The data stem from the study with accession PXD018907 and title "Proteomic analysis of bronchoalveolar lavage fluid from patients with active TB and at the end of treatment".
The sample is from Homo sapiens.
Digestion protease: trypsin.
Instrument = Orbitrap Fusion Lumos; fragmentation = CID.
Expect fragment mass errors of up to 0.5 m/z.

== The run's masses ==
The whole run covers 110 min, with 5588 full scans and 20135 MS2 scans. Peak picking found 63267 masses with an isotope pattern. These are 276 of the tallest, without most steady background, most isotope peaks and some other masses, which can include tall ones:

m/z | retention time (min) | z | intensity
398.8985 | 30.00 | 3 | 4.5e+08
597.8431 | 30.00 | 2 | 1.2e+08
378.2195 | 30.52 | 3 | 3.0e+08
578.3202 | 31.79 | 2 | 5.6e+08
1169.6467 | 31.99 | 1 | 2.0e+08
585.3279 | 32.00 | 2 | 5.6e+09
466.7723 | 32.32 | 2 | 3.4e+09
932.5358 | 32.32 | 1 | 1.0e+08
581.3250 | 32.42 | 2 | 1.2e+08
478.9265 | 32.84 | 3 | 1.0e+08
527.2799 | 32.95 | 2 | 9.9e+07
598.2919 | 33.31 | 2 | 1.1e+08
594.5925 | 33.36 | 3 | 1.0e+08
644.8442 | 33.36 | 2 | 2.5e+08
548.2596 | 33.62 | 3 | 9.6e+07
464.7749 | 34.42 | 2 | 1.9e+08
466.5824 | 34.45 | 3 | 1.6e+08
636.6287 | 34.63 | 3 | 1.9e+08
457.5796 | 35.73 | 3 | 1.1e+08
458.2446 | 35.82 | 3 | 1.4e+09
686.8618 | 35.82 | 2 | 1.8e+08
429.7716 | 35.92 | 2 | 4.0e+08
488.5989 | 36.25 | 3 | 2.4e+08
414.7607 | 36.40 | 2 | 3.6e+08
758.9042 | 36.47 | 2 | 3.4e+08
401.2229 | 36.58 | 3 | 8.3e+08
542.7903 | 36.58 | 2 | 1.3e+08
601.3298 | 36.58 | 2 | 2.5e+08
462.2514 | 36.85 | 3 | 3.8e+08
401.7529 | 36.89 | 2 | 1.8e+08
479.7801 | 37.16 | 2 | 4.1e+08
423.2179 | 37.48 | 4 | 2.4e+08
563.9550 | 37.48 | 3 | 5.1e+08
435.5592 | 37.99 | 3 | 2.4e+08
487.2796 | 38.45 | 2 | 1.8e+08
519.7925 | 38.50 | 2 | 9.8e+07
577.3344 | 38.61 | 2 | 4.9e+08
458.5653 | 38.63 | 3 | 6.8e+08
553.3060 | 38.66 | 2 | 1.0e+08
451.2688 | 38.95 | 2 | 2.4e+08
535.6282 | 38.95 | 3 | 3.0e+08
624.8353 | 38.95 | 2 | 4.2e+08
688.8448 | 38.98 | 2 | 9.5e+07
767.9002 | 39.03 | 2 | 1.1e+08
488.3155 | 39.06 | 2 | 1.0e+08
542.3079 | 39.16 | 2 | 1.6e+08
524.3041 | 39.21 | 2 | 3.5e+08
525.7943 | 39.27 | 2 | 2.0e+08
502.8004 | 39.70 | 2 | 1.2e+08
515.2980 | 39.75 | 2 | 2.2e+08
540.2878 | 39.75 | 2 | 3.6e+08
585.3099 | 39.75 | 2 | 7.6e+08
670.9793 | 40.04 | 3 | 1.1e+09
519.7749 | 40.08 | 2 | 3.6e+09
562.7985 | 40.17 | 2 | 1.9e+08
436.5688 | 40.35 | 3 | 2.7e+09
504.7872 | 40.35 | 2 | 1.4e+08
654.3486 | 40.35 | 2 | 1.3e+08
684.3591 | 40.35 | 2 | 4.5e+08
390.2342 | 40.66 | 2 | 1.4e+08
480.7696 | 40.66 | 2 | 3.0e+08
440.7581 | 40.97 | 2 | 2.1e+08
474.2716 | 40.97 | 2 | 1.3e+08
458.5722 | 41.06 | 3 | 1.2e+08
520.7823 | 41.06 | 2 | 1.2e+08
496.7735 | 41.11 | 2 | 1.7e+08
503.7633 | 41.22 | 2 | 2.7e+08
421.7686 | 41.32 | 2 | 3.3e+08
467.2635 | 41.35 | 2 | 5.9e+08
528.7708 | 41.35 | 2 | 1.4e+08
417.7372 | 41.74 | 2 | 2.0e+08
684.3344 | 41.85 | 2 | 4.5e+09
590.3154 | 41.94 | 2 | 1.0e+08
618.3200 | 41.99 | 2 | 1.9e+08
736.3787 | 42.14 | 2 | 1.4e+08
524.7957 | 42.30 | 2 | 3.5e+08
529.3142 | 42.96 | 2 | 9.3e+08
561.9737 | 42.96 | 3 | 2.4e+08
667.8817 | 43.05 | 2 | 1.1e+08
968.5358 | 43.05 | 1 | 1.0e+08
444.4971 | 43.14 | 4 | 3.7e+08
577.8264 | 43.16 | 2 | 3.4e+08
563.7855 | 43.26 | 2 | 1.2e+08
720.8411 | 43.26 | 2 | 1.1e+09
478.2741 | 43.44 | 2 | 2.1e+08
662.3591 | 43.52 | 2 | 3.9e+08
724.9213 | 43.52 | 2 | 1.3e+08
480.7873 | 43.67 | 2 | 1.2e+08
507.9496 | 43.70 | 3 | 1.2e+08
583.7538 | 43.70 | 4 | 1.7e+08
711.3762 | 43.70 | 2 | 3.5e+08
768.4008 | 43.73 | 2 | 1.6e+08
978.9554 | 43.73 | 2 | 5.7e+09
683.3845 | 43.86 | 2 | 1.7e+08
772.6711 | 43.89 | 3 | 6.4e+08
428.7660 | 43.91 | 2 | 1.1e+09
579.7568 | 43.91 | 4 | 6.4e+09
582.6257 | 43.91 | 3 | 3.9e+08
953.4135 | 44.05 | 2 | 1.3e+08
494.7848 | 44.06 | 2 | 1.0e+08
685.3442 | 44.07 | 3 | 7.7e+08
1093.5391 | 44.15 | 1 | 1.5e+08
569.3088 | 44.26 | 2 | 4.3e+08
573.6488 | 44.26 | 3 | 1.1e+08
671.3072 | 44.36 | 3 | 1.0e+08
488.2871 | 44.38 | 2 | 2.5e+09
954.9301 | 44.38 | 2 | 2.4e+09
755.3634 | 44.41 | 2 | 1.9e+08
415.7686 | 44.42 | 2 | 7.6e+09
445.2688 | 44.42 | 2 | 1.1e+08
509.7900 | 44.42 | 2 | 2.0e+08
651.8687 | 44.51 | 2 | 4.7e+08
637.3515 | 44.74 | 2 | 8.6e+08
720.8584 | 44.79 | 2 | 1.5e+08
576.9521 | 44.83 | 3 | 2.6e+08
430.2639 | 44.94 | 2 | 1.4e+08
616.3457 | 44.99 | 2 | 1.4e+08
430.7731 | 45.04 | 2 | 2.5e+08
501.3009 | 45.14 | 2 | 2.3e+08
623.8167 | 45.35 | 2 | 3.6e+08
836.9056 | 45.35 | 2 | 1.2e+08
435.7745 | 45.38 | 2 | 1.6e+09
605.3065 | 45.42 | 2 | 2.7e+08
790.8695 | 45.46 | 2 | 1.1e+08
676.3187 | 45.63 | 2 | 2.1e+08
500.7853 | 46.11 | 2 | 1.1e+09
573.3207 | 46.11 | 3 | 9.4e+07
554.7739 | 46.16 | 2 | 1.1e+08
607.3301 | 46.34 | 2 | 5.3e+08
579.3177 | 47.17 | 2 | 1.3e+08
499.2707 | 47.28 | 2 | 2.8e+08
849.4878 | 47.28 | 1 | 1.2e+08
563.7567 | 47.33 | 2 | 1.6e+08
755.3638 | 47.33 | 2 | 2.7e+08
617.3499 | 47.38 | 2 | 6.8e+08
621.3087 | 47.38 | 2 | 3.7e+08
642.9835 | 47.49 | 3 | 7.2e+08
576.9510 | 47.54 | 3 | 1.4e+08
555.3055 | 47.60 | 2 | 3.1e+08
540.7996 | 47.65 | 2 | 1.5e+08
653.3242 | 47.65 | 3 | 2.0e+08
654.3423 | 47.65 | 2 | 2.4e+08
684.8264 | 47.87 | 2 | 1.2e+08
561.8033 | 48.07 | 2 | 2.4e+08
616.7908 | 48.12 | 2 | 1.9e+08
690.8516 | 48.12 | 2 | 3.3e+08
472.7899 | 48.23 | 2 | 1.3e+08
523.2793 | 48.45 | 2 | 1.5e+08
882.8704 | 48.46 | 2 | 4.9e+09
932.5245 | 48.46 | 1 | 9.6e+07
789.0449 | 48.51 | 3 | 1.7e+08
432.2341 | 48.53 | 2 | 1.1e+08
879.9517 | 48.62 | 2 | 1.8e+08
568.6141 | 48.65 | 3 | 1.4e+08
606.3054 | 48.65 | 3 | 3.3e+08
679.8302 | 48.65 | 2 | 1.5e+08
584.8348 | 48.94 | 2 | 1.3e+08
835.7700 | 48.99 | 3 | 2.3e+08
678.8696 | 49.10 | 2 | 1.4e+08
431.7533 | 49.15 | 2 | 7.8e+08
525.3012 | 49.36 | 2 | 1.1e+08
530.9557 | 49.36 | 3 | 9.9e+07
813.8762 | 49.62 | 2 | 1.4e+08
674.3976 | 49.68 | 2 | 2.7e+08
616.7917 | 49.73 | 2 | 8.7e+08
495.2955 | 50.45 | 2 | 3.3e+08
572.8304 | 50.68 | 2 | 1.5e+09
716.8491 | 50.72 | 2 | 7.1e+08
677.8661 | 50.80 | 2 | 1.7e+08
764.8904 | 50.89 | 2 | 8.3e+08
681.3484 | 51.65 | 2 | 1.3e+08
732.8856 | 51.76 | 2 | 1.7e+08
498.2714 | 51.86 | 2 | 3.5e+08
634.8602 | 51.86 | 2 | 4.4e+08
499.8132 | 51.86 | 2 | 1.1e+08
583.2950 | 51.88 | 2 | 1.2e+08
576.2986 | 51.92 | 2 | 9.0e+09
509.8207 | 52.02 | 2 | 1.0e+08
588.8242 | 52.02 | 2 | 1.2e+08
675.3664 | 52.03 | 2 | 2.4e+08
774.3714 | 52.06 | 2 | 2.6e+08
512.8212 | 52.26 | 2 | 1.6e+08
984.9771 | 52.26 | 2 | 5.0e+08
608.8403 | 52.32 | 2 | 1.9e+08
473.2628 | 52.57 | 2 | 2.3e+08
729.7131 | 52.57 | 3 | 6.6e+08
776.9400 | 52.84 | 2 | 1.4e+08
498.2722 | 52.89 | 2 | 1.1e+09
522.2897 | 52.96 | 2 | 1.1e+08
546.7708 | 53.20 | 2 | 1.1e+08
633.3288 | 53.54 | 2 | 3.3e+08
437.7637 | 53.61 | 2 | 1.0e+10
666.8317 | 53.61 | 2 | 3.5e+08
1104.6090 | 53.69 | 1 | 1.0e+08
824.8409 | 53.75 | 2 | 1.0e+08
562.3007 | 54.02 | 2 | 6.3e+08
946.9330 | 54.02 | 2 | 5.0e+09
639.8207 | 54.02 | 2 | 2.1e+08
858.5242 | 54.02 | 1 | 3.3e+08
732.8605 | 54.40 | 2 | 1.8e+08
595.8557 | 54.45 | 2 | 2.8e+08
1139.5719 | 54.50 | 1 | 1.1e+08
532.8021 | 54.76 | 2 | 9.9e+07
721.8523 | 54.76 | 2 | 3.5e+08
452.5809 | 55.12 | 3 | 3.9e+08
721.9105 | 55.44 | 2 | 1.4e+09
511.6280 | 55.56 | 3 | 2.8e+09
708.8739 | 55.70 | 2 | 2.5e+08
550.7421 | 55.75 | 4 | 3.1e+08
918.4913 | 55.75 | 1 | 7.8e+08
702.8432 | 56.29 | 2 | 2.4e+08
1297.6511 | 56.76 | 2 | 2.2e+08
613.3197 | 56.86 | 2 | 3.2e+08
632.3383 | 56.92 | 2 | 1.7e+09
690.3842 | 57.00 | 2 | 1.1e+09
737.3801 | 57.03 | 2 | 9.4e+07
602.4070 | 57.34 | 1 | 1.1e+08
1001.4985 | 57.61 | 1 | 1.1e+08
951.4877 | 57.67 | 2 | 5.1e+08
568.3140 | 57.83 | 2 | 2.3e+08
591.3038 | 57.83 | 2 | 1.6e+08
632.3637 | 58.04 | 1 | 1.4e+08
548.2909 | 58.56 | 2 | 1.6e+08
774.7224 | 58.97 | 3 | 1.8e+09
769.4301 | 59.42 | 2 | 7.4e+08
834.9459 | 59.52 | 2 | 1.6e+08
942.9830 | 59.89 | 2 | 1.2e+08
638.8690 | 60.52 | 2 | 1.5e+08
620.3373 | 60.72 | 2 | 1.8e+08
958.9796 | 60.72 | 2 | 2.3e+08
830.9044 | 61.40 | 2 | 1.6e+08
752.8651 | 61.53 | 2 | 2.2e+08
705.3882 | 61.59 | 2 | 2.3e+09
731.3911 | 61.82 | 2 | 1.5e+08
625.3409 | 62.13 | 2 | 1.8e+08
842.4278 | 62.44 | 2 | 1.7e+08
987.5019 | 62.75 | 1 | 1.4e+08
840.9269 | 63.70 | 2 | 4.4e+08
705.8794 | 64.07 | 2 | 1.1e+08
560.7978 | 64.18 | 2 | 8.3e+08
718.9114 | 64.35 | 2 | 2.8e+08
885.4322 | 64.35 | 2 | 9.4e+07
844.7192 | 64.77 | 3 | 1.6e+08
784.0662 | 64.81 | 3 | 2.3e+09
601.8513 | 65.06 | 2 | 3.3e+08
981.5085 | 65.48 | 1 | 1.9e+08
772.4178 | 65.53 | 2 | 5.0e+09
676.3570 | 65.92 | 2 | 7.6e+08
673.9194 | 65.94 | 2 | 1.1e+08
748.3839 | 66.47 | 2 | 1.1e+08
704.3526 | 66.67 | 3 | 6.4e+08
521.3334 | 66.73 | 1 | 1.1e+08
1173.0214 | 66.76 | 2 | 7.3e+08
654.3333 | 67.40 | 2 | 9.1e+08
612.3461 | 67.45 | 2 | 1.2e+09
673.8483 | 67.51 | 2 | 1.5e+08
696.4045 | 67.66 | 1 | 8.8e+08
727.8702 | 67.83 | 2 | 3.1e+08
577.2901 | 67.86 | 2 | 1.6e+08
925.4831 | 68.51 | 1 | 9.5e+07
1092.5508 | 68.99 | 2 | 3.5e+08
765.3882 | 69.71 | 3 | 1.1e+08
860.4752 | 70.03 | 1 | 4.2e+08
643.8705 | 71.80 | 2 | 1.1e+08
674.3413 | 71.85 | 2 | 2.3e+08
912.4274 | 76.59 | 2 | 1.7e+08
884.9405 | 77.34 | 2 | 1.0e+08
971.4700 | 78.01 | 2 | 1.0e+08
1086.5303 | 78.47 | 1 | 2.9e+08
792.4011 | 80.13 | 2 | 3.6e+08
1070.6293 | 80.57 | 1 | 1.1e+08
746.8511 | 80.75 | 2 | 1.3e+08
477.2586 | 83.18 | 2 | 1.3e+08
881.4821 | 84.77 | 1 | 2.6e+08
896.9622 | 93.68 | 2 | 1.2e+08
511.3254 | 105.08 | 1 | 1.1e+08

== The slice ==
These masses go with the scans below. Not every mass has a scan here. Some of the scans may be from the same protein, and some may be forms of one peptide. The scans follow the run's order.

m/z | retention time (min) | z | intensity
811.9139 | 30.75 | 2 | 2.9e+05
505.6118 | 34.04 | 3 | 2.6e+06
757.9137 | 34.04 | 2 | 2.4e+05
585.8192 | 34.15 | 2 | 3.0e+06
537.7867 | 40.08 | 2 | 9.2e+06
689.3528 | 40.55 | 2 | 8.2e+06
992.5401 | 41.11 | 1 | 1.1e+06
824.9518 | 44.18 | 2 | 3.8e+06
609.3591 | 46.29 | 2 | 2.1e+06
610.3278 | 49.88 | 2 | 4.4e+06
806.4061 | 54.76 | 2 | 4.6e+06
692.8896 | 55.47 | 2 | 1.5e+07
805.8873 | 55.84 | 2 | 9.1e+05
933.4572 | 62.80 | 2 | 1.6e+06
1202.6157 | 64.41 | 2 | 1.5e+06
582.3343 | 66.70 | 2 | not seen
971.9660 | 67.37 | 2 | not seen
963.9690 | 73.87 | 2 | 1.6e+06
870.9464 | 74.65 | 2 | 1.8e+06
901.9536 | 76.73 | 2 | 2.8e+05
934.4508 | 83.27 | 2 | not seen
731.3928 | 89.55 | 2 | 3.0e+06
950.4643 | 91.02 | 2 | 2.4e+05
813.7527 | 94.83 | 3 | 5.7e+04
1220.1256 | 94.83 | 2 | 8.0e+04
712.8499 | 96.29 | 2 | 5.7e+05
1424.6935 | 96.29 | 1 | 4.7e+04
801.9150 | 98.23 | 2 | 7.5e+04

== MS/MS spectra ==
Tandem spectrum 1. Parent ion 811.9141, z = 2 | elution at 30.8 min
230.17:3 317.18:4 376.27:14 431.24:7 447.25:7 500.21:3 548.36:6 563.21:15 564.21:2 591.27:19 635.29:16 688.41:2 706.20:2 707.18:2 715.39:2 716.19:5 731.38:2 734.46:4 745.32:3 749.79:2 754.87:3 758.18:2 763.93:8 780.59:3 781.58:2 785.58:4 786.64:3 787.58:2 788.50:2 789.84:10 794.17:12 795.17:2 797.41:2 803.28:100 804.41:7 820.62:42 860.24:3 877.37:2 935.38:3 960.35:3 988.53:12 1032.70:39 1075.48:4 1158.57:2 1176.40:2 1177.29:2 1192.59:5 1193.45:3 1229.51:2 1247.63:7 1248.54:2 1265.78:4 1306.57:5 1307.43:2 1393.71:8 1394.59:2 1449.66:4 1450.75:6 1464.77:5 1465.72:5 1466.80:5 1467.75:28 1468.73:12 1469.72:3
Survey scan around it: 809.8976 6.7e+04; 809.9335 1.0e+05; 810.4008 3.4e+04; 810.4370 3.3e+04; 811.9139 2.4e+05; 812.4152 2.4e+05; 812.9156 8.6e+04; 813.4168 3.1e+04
Proposed sequence: [TMT6plex]-SNC[Carbamidomethyl]PDGQSTAK[TMT6plex] (prob. 0.99)
Fragment ions: b1 = 317.18, y1 = 376.27, b2 = 431.24, y2 = 447.25, y3 = 548.36, a3 = 563.21, b3 = 591.27, y4 = 635.29, b4 = 688.41, y5-H2O = 745.32, y6 = 820.62, b6 = 860.24, y7 = 935.38, a7 = 960.35, b7 = 988.53, y8 = 1032.70, b8 = 1075.48, b9-H2O = 1158.57, y9 = 1192.59, y9 isotope = 1193.45, b10-H2O = 1229.51, b10 = 1247.63, b10 isotope = 1248.54, y10 = 1306.57, y10 isotope = 1307.43

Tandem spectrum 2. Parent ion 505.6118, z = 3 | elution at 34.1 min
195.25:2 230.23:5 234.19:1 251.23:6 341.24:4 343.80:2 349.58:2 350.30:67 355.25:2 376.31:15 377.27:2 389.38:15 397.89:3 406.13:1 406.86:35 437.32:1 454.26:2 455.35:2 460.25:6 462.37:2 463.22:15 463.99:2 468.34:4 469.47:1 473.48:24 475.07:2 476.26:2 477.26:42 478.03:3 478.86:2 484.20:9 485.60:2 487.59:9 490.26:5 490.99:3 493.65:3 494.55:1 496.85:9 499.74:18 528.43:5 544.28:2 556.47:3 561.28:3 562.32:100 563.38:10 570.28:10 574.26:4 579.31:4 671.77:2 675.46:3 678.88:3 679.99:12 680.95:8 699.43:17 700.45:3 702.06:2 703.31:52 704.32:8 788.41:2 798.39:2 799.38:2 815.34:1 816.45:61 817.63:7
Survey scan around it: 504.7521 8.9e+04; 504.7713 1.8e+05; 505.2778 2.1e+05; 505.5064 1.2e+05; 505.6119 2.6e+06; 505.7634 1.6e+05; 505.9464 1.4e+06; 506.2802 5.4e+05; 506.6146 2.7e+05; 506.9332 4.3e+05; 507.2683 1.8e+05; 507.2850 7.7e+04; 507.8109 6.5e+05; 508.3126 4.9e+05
Proposed sequence: [TMT6plex]-TENELHGEK[TMT6plex] (prob. 0.99)
Fragment ions: y4-H2O 2+ = 341.24, y4 2+ = 350.30, y1 = 376.31, y1 isotope = 377.27, y5 2+ = 406.86, b2 = 460.25, b6 2+ = 477.26, b7-H2O 2+ = 496.85, parent-H2O 3+ = 499.74, y7 2+ = 528.43, b8-H2O 2+ = 561.28, y3 = 562.32, y3 isotope = 563.38, b8 2+ = 570.28, b3 = 574.26, y4 = 699.43, y4 isotope = 700.45, b4 = 703.31, b4 isotope = 704.32, b5 = 816.45, b5 isotope = 817.63

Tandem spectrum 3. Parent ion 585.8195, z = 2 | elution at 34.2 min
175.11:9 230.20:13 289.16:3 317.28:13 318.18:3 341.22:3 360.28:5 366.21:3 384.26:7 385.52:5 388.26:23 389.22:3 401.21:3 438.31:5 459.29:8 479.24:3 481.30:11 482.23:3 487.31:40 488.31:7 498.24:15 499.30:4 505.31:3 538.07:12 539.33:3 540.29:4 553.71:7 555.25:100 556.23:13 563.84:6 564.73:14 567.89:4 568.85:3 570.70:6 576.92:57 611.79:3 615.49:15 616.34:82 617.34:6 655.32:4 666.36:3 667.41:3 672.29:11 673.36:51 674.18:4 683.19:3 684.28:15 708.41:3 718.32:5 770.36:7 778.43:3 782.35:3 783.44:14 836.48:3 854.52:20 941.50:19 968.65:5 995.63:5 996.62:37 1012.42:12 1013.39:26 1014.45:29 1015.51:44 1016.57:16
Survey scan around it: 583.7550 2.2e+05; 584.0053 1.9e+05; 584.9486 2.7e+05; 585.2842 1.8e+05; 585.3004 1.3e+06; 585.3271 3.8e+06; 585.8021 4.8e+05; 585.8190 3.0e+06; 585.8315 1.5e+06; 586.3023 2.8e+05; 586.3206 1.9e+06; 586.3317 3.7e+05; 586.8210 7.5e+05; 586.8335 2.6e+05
Proposed sequence: [TMT6plex]-SAVEGPPER (prob. 0.99)
Fragment ions: y1 = 175.11, a1 = 289.16, b1 = 317.28, a2 = 360.28, y3-NH3 = 384.26, b2 = 388.26, b2 isotope = 389.22, y3 = 401.21, a3 = 459.29, y4-NH3 = 481.30, y4-NH3 isotope = 482.23, b3 = 487.31, b3 isotope = 488.31, y4 = 498.24, y4 isotope = 499.30, y5 = 555.25, y5 isotope = 556.23, parent-H2O 2+ = 576.92, b4 = 616.34, b4 isotope = 617.34, b5-H2O = 655.32, y6-H2O = 666.36, b5 = 673.36, b5 isotope = 674.18, y6 = 684.28, b6 = 770.36, y7 = 783.44, y8-H2O = 836.48, y8 = 854.52, b8 = 996.62

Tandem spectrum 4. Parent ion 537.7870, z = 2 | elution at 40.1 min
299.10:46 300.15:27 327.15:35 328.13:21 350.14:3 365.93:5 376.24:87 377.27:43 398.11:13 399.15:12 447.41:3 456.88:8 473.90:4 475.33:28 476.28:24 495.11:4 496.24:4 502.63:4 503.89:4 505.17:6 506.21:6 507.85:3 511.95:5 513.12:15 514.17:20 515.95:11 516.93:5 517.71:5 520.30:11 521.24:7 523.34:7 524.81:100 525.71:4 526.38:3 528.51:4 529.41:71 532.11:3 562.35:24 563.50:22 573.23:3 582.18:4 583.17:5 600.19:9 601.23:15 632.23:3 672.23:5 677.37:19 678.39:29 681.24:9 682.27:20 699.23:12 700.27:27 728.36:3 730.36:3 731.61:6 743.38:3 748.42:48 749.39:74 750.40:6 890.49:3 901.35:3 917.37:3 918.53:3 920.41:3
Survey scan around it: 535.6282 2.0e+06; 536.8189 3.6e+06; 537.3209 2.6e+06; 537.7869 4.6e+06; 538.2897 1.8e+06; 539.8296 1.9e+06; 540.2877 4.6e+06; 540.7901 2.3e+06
Proposed sequence: YYADSVK[TMT6plex] (prob. 0.99)
Fragment ions: a2 = 299.10, b2 = 327.15, y1 = 376.24, b3 = 398.11, y2 = 475.33, b4-H2O = 495.11, b4 = 513.12, y3 = 562.35, b5-H2O = 582.18, b5 = 600.19, y4 = 677.37, b6-H2O = 681.24, b6 = 699.23, y5-H2O = 730.36, y5 = 748.42

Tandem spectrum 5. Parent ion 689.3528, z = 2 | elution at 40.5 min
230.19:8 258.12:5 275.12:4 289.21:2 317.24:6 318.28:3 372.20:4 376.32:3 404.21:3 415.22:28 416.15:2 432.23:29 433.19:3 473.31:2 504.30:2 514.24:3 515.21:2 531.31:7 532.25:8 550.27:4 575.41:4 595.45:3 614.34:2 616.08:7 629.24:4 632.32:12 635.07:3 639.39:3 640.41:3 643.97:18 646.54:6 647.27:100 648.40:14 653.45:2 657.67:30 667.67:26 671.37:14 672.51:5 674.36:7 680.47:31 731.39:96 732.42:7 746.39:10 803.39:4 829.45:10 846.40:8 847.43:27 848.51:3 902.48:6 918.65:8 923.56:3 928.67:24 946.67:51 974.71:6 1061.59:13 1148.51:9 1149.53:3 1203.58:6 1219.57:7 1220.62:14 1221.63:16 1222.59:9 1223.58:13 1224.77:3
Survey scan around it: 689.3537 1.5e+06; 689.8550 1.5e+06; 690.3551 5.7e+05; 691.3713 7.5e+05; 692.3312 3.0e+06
Proposed sequence: [TMT6plex]-SSQDVTVPC[Carbamidomethyl]R (prob. 0.99)
Fragment ions: a1 = 289.21, b1 = 317.24, a2 = 376.32, b2 = 404.21, y3-NH3 = 415.22, y3-NH3 isotope = 416.15, y3 = 432.23, y3 isotope = 433.19, a3 = 504.30, y4 = 531.31, b3 = 532.25, y5-H2O = 614.34, b4-H2O = 629.24, y5 = 632.32, b4 = 647.27, b4 isotope = 648.40, parent-H2O 2+ = 680.47, y6 = 731.39, y6 isotope = 732.42, b5 = 746.39, b6-H2O = 829.45, y7 = 846.40, b6 = 847.43, b6 isotope = 848.51, b7 = 946.67, y9 = 1061.59, b9 = 1203.58

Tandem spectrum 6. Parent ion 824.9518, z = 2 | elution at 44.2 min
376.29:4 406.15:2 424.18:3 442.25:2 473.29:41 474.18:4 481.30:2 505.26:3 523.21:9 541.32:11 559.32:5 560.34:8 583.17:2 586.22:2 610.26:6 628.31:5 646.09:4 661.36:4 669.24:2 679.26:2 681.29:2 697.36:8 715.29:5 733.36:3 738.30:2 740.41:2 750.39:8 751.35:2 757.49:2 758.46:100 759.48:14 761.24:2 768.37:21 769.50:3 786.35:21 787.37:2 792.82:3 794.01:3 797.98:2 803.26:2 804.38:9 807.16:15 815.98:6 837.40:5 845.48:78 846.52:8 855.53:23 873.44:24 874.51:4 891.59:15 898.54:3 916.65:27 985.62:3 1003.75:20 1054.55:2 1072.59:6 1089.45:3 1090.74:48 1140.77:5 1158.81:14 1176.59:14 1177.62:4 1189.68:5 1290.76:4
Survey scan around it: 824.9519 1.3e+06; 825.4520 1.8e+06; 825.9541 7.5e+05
Proposed sequence: GTTVTVSSASPTSPK[TMT6plex] (prob. 0.99)
Fragment ions: y1 = 376.29, b5-H2O = 442.25, y2 = 473.29, y2 isotope = 474.18, b6-H2O = 541.32, b6 = 559.32, y3 = 560.34, b7-H2O = 628.31, y11 2+ = 646.09, y4 = 661.36, b8-H2O = 715.29, b8 = 733.36, y5-H2O = 740.41, y5 = 758.46, y5 isotope = 759.48, b9-H2O = 786.35, b9-H2O isotope = 787.37, b9 = 804.38, parent-H2O 2+ = 815.98, y6 = 845.48, y6 isotope = 846.52, b10-H2O = 873.44, b10-H2O isotope = 874.51, b10 = 891.59, y7-H2O = 898.54, y7 = 916.65, y8-H2O = 985.62, y8 = 1003.75, y9-H2O = 1072.59, b12 = 1089.45, y9 = 1090.74, b13 = 1176.59, b13 isotope = 1177.62, y10 = 1189.68, y11 = 1290.76

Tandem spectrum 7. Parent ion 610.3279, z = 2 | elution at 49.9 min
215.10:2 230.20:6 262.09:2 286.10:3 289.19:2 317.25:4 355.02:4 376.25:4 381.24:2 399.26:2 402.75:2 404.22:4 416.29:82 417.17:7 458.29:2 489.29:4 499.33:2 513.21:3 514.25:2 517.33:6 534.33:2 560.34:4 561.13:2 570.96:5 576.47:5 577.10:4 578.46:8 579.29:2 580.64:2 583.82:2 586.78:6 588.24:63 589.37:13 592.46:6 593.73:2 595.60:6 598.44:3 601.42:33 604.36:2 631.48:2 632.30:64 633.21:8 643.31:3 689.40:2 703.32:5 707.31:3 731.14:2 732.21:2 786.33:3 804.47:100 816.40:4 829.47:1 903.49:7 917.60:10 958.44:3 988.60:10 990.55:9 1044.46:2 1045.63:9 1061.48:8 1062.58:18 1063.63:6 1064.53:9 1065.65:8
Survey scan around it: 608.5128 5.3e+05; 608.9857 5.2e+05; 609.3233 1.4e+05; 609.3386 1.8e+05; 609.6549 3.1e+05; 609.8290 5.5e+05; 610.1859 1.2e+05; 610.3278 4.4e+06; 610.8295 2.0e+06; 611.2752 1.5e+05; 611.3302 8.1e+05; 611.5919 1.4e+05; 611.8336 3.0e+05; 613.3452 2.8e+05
Proposed sequence: [TMT6plex]-SSLDGDLAGR (prob. 0.99)
Fragment ions: y2-NH3 = 215.10, a1 = 289.19, b1 = 317.25, a2 = 376.25, b2 = 404.22, y4 = 416.29, y4 isotope = 417.17, a3 = 489.29, y5-H2O = 513.21, b3 = 517.33, y6 = 588.24, y6 isotope = 589.37, parent-H2O 2+ = 601.42, b4 = 632.30, b4 isotope = 633.21, b5 = 689.40, y7 = 703.32, b6-H2O = 786.33, b6 = 804.47, y8 = 816.40, y9 = 903.49, b7 = 917.60, b8 = 988.60, b9 = 1045.63

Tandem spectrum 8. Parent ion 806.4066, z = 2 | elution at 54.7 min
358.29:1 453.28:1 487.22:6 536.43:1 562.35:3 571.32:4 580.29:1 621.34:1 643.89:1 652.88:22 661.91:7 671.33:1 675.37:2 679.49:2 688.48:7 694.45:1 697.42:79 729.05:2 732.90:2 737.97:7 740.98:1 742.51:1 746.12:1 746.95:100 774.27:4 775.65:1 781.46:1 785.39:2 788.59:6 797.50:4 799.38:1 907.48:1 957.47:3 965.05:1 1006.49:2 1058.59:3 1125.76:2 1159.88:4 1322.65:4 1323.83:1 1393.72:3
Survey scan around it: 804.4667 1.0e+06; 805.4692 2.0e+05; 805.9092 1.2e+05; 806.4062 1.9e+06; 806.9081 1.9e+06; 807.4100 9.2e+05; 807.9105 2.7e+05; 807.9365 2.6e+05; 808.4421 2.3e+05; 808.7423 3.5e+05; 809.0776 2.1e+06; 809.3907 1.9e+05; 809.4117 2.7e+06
Proposed sequence: [TMT6plex]-QEPSQGTTTYAVT (prob. 0.99)
Fragment ions: y4 = 453.28, b2 = 487.22, parent-H2O 2+ = 797.50, b7 = 957.47, b8 = 1058.59, y11 = 1125.76, b10 = 1322.65, b10 isotope = 1323.83, b11 = 1393.72

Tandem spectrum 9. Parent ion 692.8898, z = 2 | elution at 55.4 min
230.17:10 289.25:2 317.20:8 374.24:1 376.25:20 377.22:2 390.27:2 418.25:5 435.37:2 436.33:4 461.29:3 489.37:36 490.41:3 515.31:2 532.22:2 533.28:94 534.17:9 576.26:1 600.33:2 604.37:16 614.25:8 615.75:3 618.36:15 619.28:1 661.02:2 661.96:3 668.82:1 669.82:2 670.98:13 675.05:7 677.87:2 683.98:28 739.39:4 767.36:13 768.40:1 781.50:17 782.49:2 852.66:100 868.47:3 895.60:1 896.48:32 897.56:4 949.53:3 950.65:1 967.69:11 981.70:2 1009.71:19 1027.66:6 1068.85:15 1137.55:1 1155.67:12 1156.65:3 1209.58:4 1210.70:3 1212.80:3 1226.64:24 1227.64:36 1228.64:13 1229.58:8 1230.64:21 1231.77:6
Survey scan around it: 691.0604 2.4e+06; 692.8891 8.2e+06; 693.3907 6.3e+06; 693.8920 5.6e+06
Proposed sequence: [TMT6plex]-STDAYELK[TMT6plex] (prob. 0.99)
Fragment ions: a1 = 289.25, b1 = 317.20, y1 = 376.25, y1 isotope = 377.22, a2 = 390.27, b2 = 418.25, y2 = 489.37, y2 isotope = 490.41, b3-H2O = 515.31, b3 = 533.28, b3 isotope = 534.17, y3-H2O = 600.33, b4 = 604.37, y3 = 618.36, y3 isotope = 619.28, parent-H2O 2+ = 683.98, a5 = 739.39, b5 = 767.36, b5 isotope = 768.40, y4 = 781.50, y4 isotope = 782.49, y5 = 852.66, a6 = 868.47, b6 = 896.48, b6 isotope = 897.56, y6-H2O = 949.53, y6-H2O isotope = 950.65, y6 = 967.69, b7 = 1009.71

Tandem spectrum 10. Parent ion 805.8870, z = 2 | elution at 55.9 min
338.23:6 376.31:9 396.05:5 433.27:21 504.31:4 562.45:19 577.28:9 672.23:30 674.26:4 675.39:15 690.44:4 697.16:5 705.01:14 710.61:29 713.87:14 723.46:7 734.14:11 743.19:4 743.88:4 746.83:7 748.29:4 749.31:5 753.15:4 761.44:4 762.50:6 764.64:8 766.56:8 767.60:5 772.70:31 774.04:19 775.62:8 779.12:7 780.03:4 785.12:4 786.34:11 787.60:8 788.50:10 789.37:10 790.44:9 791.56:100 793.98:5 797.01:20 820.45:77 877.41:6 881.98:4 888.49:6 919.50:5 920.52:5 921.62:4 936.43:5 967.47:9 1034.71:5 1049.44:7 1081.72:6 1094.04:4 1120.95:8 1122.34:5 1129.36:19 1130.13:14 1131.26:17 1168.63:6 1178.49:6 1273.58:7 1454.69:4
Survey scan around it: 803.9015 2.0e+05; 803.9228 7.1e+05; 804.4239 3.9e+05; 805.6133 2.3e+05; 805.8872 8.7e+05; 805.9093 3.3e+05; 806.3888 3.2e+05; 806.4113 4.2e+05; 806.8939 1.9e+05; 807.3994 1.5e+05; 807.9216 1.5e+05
Proposed sequence: [TMT6plex]-SMEQN[Deamidated]GPGLEYR (prob. 0.40)
Fragment ions: y2 = 338.23, b3 = 577.28, y6 = 734.14, y7 = 791.56, parent-H2O 2+ = 797.01, b5 = 820.45, b6 = 877.41, y8-H2O = 888.49, b10 = 1273.58

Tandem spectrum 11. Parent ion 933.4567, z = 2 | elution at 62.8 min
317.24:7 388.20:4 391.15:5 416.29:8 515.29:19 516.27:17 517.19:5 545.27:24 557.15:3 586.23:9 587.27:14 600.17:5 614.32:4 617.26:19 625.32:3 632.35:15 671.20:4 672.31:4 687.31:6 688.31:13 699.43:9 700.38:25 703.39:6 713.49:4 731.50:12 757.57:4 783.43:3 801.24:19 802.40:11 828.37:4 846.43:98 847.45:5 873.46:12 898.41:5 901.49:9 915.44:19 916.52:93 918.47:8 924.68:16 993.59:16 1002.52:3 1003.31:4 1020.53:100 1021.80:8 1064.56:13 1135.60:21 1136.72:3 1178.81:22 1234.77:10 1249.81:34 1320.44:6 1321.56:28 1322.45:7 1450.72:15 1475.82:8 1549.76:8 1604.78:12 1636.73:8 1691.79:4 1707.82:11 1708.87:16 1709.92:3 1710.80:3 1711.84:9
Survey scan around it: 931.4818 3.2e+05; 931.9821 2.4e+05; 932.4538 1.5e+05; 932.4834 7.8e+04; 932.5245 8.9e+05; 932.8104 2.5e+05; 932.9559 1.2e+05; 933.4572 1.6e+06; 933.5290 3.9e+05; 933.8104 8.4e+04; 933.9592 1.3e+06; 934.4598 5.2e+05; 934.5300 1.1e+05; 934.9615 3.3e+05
Proposed sequence: [TMT6plex]-SVESVDFANAPEESR (prob. 0.99)
Fragment ions: b1 = 317.24, a2 = 388.20, y3 = 391.15, b2 = 416.29, b3 = 545.27, b4-H2O = 614.32, y5 = 617.26, b4 = 632.35, y6 = 688.31, a5 = 703.39, b5-H2O = 713.49, b5 = 731.50, y7 = 802.40, b6-H2O = 828.37, b6 = 846.43, b6 isotope = 847.45, y8 = 873.46, parent-H2O 2+ = 924.68, b7 = 993.59, y9-H2O = 1002.52, y9 = 1020.53, b8 = 1064.56, y10 = 1135.60, y10 isotope = 1136.72, y11 = 1234.77, b10 = 1249.81, y12 = 1321.56, y12 isotope = 1322.45, y13 = 1450.72, b12 = 1475.82, y14 = 1549.76, b13 = 1604.78, b14 = 1691.79

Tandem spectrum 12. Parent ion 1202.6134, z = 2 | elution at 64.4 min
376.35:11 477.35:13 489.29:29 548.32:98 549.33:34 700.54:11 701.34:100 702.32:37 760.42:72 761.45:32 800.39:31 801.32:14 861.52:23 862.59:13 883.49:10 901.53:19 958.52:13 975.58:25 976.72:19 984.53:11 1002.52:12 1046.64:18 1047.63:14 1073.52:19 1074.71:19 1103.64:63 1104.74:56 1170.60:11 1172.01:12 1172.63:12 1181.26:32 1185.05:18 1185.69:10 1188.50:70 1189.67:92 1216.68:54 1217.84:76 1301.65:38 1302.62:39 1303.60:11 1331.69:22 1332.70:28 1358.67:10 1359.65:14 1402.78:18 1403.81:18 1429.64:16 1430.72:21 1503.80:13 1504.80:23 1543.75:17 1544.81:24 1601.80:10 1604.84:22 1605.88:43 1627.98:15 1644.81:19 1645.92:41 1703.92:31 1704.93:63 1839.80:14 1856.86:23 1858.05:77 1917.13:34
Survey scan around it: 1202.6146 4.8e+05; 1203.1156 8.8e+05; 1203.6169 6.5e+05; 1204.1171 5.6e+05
Proposed sequence: [TMT6plex]-DGSPDVTTADIGANTPDATK[TMT6plex] (prob. 0.99)
Fragment ions: y1 = 376.35, y2 = 477.35, b3 = 489.29, y3 = 548.32, y3 isotope = 549.33, b5 = 701.34, b5 isotope = 702.32, y5 = 760.42, y5 isotope = 761.45, b6 = 800.39, b6 isotope = 801.32, y6 = 861.52, y6 isotope = 862.59, b7-H2O = 883.49, b7 = 901.53, y7-NH3 or y17 2+ = 958.52, y7 = 975.58, y7 isotope = 976.72, b8-H2O = 984.53, b8 = 1002.52, y8 = 1046.64, y8 isotope = 1047.63, b9 = 1073.52, y9 = 1103.64, b10-H2O = 1170.60, b10 = 1188.50, y10 = 1216.68, b11 = 1301.65, b11 isotope = 1302.62, y11 = 1331.69, b12 = 1358.67, y12 = 1402.78, y12 isotope = 1403.81, b13 = 1429.64, y13 = 1503.80, b14 = 1543.75, y14 = 1604.84, b15 = 1644.81, y15 = 1703.92, b17-NH3 = 1839.80, b17 = 1856.86

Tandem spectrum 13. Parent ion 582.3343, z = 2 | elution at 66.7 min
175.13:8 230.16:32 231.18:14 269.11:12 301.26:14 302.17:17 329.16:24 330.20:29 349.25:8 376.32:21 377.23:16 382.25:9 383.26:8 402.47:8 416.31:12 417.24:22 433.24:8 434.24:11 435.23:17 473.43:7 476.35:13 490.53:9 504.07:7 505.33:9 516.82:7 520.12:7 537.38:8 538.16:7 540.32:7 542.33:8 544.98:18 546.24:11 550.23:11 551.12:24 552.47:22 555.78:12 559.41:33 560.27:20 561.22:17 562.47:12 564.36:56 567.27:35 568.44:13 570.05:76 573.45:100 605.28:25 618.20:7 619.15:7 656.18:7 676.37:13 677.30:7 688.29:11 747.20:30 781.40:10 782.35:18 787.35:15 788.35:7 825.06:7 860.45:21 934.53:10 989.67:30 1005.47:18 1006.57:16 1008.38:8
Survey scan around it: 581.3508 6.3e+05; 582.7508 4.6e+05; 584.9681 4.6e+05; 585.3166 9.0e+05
Proposed sequence: [TMT6plex]-FVEAALER (prob. 0.99)
Fragment ions: y1 = 175.13, a1 = 349.25, y3 = 417.24, b2 = 476.35, y5-NH3 = 542.33, y5 = 559.41, parent-H2O 2+ = 573.45, b3 = 605.28, b4 = 676.37, b4 isotope = 677.30, y6 = 688.29, b5 = 747.20, y7 = 787.35, y7 isotope = 788.35, b6 = 860.45, b7 = 989.67

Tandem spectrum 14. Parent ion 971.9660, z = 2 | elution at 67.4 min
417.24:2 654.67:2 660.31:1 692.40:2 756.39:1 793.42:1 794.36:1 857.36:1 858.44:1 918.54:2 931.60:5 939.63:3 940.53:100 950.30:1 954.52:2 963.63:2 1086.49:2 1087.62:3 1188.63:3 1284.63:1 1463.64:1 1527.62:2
Proposed sequence: [TMT6plex]-SM[Oxidation]YETPSLEQDLER (prob. 0.90)
Fragment ions: y3 = 417.24, y5 = 660.31, b5 = 857.36

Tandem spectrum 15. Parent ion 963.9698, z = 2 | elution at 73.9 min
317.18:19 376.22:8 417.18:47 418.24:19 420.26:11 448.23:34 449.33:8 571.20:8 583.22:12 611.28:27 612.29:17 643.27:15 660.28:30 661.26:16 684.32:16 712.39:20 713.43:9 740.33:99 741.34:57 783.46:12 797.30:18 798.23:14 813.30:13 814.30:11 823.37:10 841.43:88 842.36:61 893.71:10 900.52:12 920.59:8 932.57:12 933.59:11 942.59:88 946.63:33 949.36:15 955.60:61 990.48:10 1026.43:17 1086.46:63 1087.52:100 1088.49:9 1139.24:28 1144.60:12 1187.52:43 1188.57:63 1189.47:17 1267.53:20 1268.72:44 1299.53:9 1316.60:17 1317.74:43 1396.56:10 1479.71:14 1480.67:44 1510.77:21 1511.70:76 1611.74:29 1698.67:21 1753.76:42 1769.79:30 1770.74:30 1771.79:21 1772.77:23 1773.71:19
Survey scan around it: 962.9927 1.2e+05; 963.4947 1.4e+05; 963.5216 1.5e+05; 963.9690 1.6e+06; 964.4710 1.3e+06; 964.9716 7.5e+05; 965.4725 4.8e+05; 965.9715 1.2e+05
Compared with scan 14, this peptide measures about 15.99 Da lighter. The peaks in common include that scan's y3 and y5. Moved by the same mass: scan 14's b5 to 841.43.
Proposed sequence: [TMT6plex]-SMYETPSLEQDLER (prob. 0.99)
Fragment ions: b1 = 317.18, y3 = 417.18, a2 = 420.26, b2 = 448.23, b2 isotope = 449.33, a3 = 583.22, b3 = 611.28, y5-NH3 = 643.27, y5 = 660.28, y5 isotope = 661.26, a4 = 712.39, b4 = 740.33, b4 isotope = 741.34, a5 = 813.30, b5-H2O = 823.37, b5 = 841.43, b5 isotope = 842.36, b6-H2O = 920.59, y9 = 1086.46, y10 = 1187.52, b9 = 1267.53, y11-NH3 = 1299.53, y11 = 1316.60, y12 = 1479.71, b11 = 1510.77

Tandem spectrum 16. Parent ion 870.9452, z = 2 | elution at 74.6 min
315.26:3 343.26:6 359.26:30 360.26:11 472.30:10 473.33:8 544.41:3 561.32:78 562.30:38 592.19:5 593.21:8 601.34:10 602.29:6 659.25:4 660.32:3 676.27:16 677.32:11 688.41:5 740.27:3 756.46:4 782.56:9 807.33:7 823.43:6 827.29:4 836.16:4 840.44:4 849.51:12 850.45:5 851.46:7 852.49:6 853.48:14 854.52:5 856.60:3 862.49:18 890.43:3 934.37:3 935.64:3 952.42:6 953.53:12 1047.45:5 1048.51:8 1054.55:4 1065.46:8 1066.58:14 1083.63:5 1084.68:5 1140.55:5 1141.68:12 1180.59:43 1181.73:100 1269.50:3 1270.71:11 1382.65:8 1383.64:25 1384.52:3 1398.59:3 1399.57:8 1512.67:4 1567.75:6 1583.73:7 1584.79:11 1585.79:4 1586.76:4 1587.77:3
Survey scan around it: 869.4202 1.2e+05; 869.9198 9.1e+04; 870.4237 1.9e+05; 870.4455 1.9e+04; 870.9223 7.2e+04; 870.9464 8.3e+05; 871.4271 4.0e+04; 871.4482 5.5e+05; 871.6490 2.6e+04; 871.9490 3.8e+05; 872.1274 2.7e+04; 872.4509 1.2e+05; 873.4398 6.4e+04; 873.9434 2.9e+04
Proposed sequence: [TMT6plex]-LEESYTLN[Deamidated]SDLAR (prob. 0.99)
Fragment ions: a1 = 315.26, b1 = 343.26, y3 = 359.26, y3 isotope = 360.26, b2 = 472.30, y5 = 561.32, y5 isotope = 562.30, b3 = 601.34, y6-NH3 = 659.25, y6 = 676.27, b4 = 688.41, a5 = 823.43, b5 = 851.46, y8 = 890.43, b6-H2O = 934.37, b6 = 952.42, b7-NH3 = 1048.51, b7 = 1065.46, y10 = 1140.55, b8 = 1180.59, y11 = 1269.50, b10 = 1382.65, y12 = 1398.59

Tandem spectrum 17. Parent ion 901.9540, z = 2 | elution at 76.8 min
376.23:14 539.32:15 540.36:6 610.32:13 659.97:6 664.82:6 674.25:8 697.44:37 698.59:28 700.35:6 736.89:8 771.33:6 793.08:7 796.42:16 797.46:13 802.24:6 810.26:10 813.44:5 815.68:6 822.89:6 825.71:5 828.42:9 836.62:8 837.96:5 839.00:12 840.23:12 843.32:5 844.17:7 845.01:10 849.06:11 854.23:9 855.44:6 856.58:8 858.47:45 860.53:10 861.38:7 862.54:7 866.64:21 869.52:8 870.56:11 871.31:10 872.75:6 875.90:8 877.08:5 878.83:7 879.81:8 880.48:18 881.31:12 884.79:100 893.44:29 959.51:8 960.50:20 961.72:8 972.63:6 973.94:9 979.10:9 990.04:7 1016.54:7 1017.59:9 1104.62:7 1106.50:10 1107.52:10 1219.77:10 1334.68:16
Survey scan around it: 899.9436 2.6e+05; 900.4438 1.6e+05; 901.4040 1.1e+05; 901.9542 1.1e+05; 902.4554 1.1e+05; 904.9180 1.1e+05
Proposed sequence: QDILDDSGYVSAYK[TMT6plex] (prob. 0.99)
Fragment ions: y1 = 376.23, y2 = 539.32, y2 isotope = 540.36, y3 = 610.32, y4 = 697.44, b6 = 700.35, y5 = 796.42, y13 2+ = 837.96, y6 = 959.51, y7 = 1016.54, b10 = 1106.50

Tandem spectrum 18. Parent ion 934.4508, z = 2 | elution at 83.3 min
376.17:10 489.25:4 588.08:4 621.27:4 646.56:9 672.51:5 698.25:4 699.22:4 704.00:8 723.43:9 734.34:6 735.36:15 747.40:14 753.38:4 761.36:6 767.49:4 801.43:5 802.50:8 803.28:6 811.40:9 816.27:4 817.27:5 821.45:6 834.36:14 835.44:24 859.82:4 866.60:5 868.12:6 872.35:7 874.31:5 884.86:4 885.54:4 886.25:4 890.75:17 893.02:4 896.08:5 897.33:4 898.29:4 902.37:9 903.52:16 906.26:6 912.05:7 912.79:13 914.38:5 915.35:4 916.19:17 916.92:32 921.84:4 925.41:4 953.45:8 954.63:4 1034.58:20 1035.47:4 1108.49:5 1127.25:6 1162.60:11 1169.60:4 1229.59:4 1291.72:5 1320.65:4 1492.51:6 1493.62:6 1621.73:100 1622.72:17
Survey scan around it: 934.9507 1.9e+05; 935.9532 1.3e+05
Proposed sequence: [TMT6plex]-VYELSNVQEDSQPM (prob. 0.99)
Fragment ions: b3 = 621.27, b4 = 734.34, y7-H2O = 816.27, y7-NH3 = 817.27, b5 = 821.45, y7 = 834.36, parent-H2O 2+ = 925.41, b7 = 1034.58, b7 isotope = 1035.47, b8 = 1162.60, y11-H2O = 1229.59, b9 = 1291.72, b12 = 1621.73, b12 isotope = 1622.72

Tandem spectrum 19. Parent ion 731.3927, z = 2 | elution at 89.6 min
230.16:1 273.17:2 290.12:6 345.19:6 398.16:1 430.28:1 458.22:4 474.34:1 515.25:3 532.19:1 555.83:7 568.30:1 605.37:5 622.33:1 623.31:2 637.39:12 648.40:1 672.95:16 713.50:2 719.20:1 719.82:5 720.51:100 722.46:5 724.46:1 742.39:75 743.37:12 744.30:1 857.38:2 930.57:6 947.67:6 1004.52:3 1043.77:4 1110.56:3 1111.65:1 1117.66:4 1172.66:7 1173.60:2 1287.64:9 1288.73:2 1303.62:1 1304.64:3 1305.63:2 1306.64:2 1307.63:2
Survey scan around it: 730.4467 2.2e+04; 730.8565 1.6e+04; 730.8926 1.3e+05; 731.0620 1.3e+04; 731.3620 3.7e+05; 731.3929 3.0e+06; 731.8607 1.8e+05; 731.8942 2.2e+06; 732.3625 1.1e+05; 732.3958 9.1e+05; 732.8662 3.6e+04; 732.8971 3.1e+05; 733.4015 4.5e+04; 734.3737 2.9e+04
Proposed sequence: [TMT6plex]-DLFDPIIEDR (prob. 0.99)
Fragment ions: y2 = 290.12, b1 = 345.19, a2 = 430.28, b2 = 458.22, y4-NH3 = 515.25, b3 = 605.37, b4 = 720.51, parent-H2O 2+ = 722.46, y6 = 742.39, y6 isotope = 743.37, y7 = 857.38, b6 = 930.57, y8 = 1004.52, b7 = 1043.77, y9 = 1117.66, b8 = 1172.66, b8 isotope = 1173.60, b9 = 1287.64, b9 isotope = 1288.73

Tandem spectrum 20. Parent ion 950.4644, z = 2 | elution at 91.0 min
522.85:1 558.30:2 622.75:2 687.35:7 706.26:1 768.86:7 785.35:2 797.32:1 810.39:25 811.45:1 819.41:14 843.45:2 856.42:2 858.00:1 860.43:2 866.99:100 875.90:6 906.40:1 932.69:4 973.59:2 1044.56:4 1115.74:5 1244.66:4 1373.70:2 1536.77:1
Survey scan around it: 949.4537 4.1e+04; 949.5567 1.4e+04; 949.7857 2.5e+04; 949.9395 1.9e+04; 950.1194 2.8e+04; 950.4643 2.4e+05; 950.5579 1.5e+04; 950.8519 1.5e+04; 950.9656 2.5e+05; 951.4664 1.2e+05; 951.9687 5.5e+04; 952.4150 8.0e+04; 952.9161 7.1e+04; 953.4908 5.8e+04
Proposed sequence: [TMT6plex]-AQNSTELAAEEYTLM (prob. 0.90)
Fragment ions: y6 = 785.35, b13 2+ = 819.41, b6-NH3 = 843.45, b6 = 860.43, b7 = 973.59, b8 = 1044.56, b9 = 1115.74, b10 = 1244.66, b11 = 1373.70, b12 = 1536.77

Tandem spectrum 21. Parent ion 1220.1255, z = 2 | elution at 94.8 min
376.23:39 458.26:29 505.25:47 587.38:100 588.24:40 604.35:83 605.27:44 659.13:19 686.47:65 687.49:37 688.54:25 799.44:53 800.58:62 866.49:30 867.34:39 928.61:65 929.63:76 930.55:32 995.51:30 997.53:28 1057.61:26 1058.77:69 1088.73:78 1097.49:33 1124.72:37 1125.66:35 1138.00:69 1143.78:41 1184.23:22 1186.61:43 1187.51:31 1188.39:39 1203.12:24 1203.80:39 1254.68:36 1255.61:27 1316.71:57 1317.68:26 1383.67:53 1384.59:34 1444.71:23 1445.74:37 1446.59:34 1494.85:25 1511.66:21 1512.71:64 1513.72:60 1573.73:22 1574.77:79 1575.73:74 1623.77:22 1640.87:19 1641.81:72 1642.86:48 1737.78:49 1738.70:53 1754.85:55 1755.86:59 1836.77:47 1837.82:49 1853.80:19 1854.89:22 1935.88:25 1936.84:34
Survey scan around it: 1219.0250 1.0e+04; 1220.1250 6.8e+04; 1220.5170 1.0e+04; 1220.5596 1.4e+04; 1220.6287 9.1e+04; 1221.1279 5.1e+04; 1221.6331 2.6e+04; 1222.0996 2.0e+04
Proposed sequence: [TMT6plex]-VEEVLEEEEEEYVVEK[TMT6plex] (prob. 0.99)
Fragment ions: y1 = 376.23, b2 = 458.26, y2 = 505.25, b3 = 587.38, b3 isotope = 588.24, y3 = 604.35, y3 isotope = 605.27, b4 = 686.47, b4 isotope = 687.49, b5 = 799.44, y5 = 866.49, b6 = 928.61, y6 = 995.51, b7 = 1057.61, y7 = 1124.72, b8 = 1186.61, b8 isotope = 1187.51, b10 = 1444.71, y10-NH3 = 1494.85, y10 = 1511.66, b11 = 1573.73, y11-NH3 = 1623.77, y11 = 1640.87

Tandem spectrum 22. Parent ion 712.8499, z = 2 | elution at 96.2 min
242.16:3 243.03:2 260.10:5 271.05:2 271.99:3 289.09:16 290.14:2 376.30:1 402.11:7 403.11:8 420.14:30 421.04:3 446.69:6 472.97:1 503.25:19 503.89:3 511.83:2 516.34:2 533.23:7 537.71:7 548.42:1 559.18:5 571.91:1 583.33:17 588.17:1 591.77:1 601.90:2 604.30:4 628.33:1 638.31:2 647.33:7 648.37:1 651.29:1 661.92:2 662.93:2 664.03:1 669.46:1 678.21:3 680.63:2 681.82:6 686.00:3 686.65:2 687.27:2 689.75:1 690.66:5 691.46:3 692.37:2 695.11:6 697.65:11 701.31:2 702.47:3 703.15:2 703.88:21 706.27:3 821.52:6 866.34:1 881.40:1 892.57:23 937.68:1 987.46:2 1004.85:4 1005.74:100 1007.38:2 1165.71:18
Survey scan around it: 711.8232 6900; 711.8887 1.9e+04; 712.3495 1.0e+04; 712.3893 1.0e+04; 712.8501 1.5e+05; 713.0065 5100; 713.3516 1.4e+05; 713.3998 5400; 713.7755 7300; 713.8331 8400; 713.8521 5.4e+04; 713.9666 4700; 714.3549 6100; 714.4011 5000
Proposed sequence: [TMT6plex]-EEAFDAIC[Carbamidomethyl]QL (prob. 0.99)
Fragment ions: y2-H2O = 242.16, y2 = 260.10, y3-H2O = 402.11, y3-NH3 = 403.11, y3 = 420.14, y3 isotope = 421.04, y4-NH3 = 516.34, y4 = 533.23, b3 = 559.18, y5 = 604.30, a4 = 678.21, parent-H2O 2+ = 703.88, b4 = 706.27, b5 = 821.52, b6 = 892.57, b7-H2O = 987.46, b7 = 1005.74, b8 = 1165.71

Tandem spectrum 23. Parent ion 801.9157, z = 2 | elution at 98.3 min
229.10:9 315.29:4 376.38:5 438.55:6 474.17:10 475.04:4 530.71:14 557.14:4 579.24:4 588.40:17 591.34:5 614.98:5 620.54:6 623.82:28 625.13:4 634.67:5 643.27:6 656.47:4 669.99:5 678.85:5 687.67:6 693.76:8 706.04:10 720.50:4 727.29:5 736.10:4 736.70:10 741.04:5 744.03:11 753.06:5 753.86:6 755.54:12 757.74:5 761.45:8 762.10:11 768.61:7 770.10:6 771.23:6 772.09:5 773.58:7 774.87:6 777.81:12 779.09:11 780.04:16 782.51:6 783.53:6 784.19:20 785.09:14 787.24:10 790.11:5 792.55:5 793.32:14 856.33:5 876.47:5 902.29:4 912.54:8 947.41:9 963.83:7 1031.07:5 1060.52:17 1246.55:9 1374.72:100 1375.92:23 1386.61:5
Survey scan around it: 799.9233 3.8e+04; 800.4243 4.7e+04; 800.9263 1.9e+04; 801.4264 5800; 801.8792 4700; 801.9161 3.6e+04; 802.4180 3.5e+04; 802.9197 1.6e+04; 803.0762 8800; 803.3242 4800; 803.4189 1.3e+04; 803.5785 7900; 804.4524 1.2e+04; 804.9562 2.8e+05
Proposed sequence: [TMT6plex]-DM[Oxidation]VGLDALDAQPL (prob. 0.99)
Fragment ions: y2 = 229.10, b2-H2O = 474.17, b2-H2O isotope = 475.04, b3 = 591.34, y6 = 656.47, y7 = 727.29, b5 = 761.45, b6 = 876.47, b7 = 947.41, b8 = 1060.52, b10 = 1246.55, b11 = 1374.72, b11 isotope = 1375.92

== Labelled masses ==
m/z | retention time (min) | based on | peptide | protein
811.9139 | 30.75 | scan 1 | [TMT6plex]-SNC[Carbamidomethyl]PDGQSTAK[TMT6plex] | ICAM1
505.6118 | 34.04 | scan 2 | [TMT6plex]-TENELHGEK[TMT6plex] | ACE
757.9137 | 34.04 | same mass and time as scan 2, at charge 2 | [TMT6plex]-TENELHGEK[TMT6plex] | ACE
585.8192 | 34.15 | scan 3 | [TMT6plex]-SAVEGPPER | Immunoglobulin alpha-2 heavy chain (P0DOX2)
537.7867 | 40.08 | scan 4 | YYADSVK[TMT6plex] | Immunoglobulin alpha-2 heavy chain (P0DOX2) (or a close relative)
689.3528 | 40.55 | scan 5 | [TMT6plex]-SSQDVTVPC[Carbamidomethyl]R | Immunoglobulin alpha-2 heavy chain (P0DOX2) (or a close relative)
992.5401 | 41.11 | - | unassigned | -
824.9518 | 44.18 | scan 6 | GTTVTVSSASPTSPK[TMT6plex] | Immunoglobulin alpha-2 heavy chain (P0DOX2)
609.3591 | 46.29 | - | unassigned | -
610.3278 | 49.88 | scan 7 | [TMT6plex]-SSLDGDLAGR | CKB
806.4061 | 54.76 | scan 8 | [TMT6plex]-QEPSQGTTTYAVT | Immunoglobulin alpha-2 heavy chain (P0DOX2) (or a close relative)
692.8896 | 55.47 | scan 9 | [TMT6plex]-STDAYELK[TMT6plex] | SERPINB3 (or a close relative)
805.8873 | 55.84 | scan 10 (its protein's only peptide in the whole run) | [TMT6plex]-SMEQN[Deamidated]GPGLEYR (only a guess) | CHL1, if the peptide is right (rests on one peptide)
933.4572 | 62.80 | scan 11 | [TMT6plex]-SVESVDFANAPEESR | SERPINB3
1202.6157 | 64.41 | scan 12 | [TMT6plex]-DGSPDVTTADIGANTPDATK[TMT6plex] | PGLYRP2
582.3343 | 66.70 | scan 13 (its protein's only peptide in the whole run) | [TMT6plex]-FVEAALER | IPO7 (rests on one peptide)
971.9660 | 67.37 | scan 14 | [TMT6plex]-SM[Oxidation]YETPSLEQDLER | ACE
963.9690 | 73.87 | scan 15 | [TMT6plex]-SMYETPSLEQDLER | ACE
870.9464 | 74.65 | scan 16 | [TMT6plex]-LEESYTLN[Deamidated]SDLAR | SERPINB1
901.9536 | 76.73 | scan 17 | QDILDDSGYVSAYK[TMT6plex] | TPPP3
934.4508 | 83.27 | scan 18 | [TMT6plex]-VYELSNVQEDSQPM | ICAM1
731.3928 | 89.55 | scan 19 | [TMT6plex]-DLFDPIIEDR | CKB
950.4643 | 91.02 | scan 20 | [TMT6plex]-AQNSTELAAEEYTLM | GCLC
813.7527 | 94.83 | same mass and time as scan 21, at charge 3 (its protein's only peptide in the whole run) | [TMT6plex]-VEEVLEEEEEEYVVEK[TMT6plex] | CBX1 (rests on one peptide)
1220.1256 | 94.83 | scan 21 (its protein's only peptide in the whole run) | [TMT6plex]-VEEVLEEEEEEYVVEK[TMT6plex] | CBX1 (rests on one peptide)
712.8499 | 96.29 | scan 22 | [TMT6plex]-EEAFDAIC[Carbamidomethyl]QL | TPPP3
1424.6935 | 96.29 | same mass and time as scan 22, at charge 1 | [TMT6plex]-EEAFDAIC[Carbamidomethyl]QL | TPPP3
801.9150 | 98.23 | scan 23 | [TMT6plex]-DM[Oxidation]VGLDALDAQPL | ACE

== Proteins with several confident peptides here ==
- Scans 1 and 18: 2 peptides of Intercellular adhesion molecule 1 (ICAM1, P05362). These scans cover residues 78-91 and 94-104 of its 532 residues.
- Scans 2, 14, 15 and 23: 3 peptides of Angiotensin-converting enzyme (ACE, P12821). These scans cover residues 587-599, 827-840 and 1210-1218 of its 1306 residues.
- Scans 3, 4, 5, 6 and 8: 5 peptides of Immunoglobulin alpha-2 heavy chain (P0DOX2). These scans cover residues 58-64, 108-122, 208-217, 271-279 and 385-397 of its 455 residues. 3 of the peptides could also come from a close relative.
- Scans 7 and 19: 2 peptides of Creatine kinase B-type (CKB, P12277). These scans cover residues 87-96 and 163-172 of its 381 residues.
- Scans 9 and 11: 2 peptides of Serpin B3 (SERPINB3, P29508). These scans cover residues 95-102 and 130-144 of its 390 residues. 1 of the peptides could also come from a close relative.
- Scans 17 and 22: 2 peptides of Tubulin polymerization-promoting protein family member 3 (TPPP3, Q9BW30). These scans cover residues 93-102 and 152-165 of its 176 residues.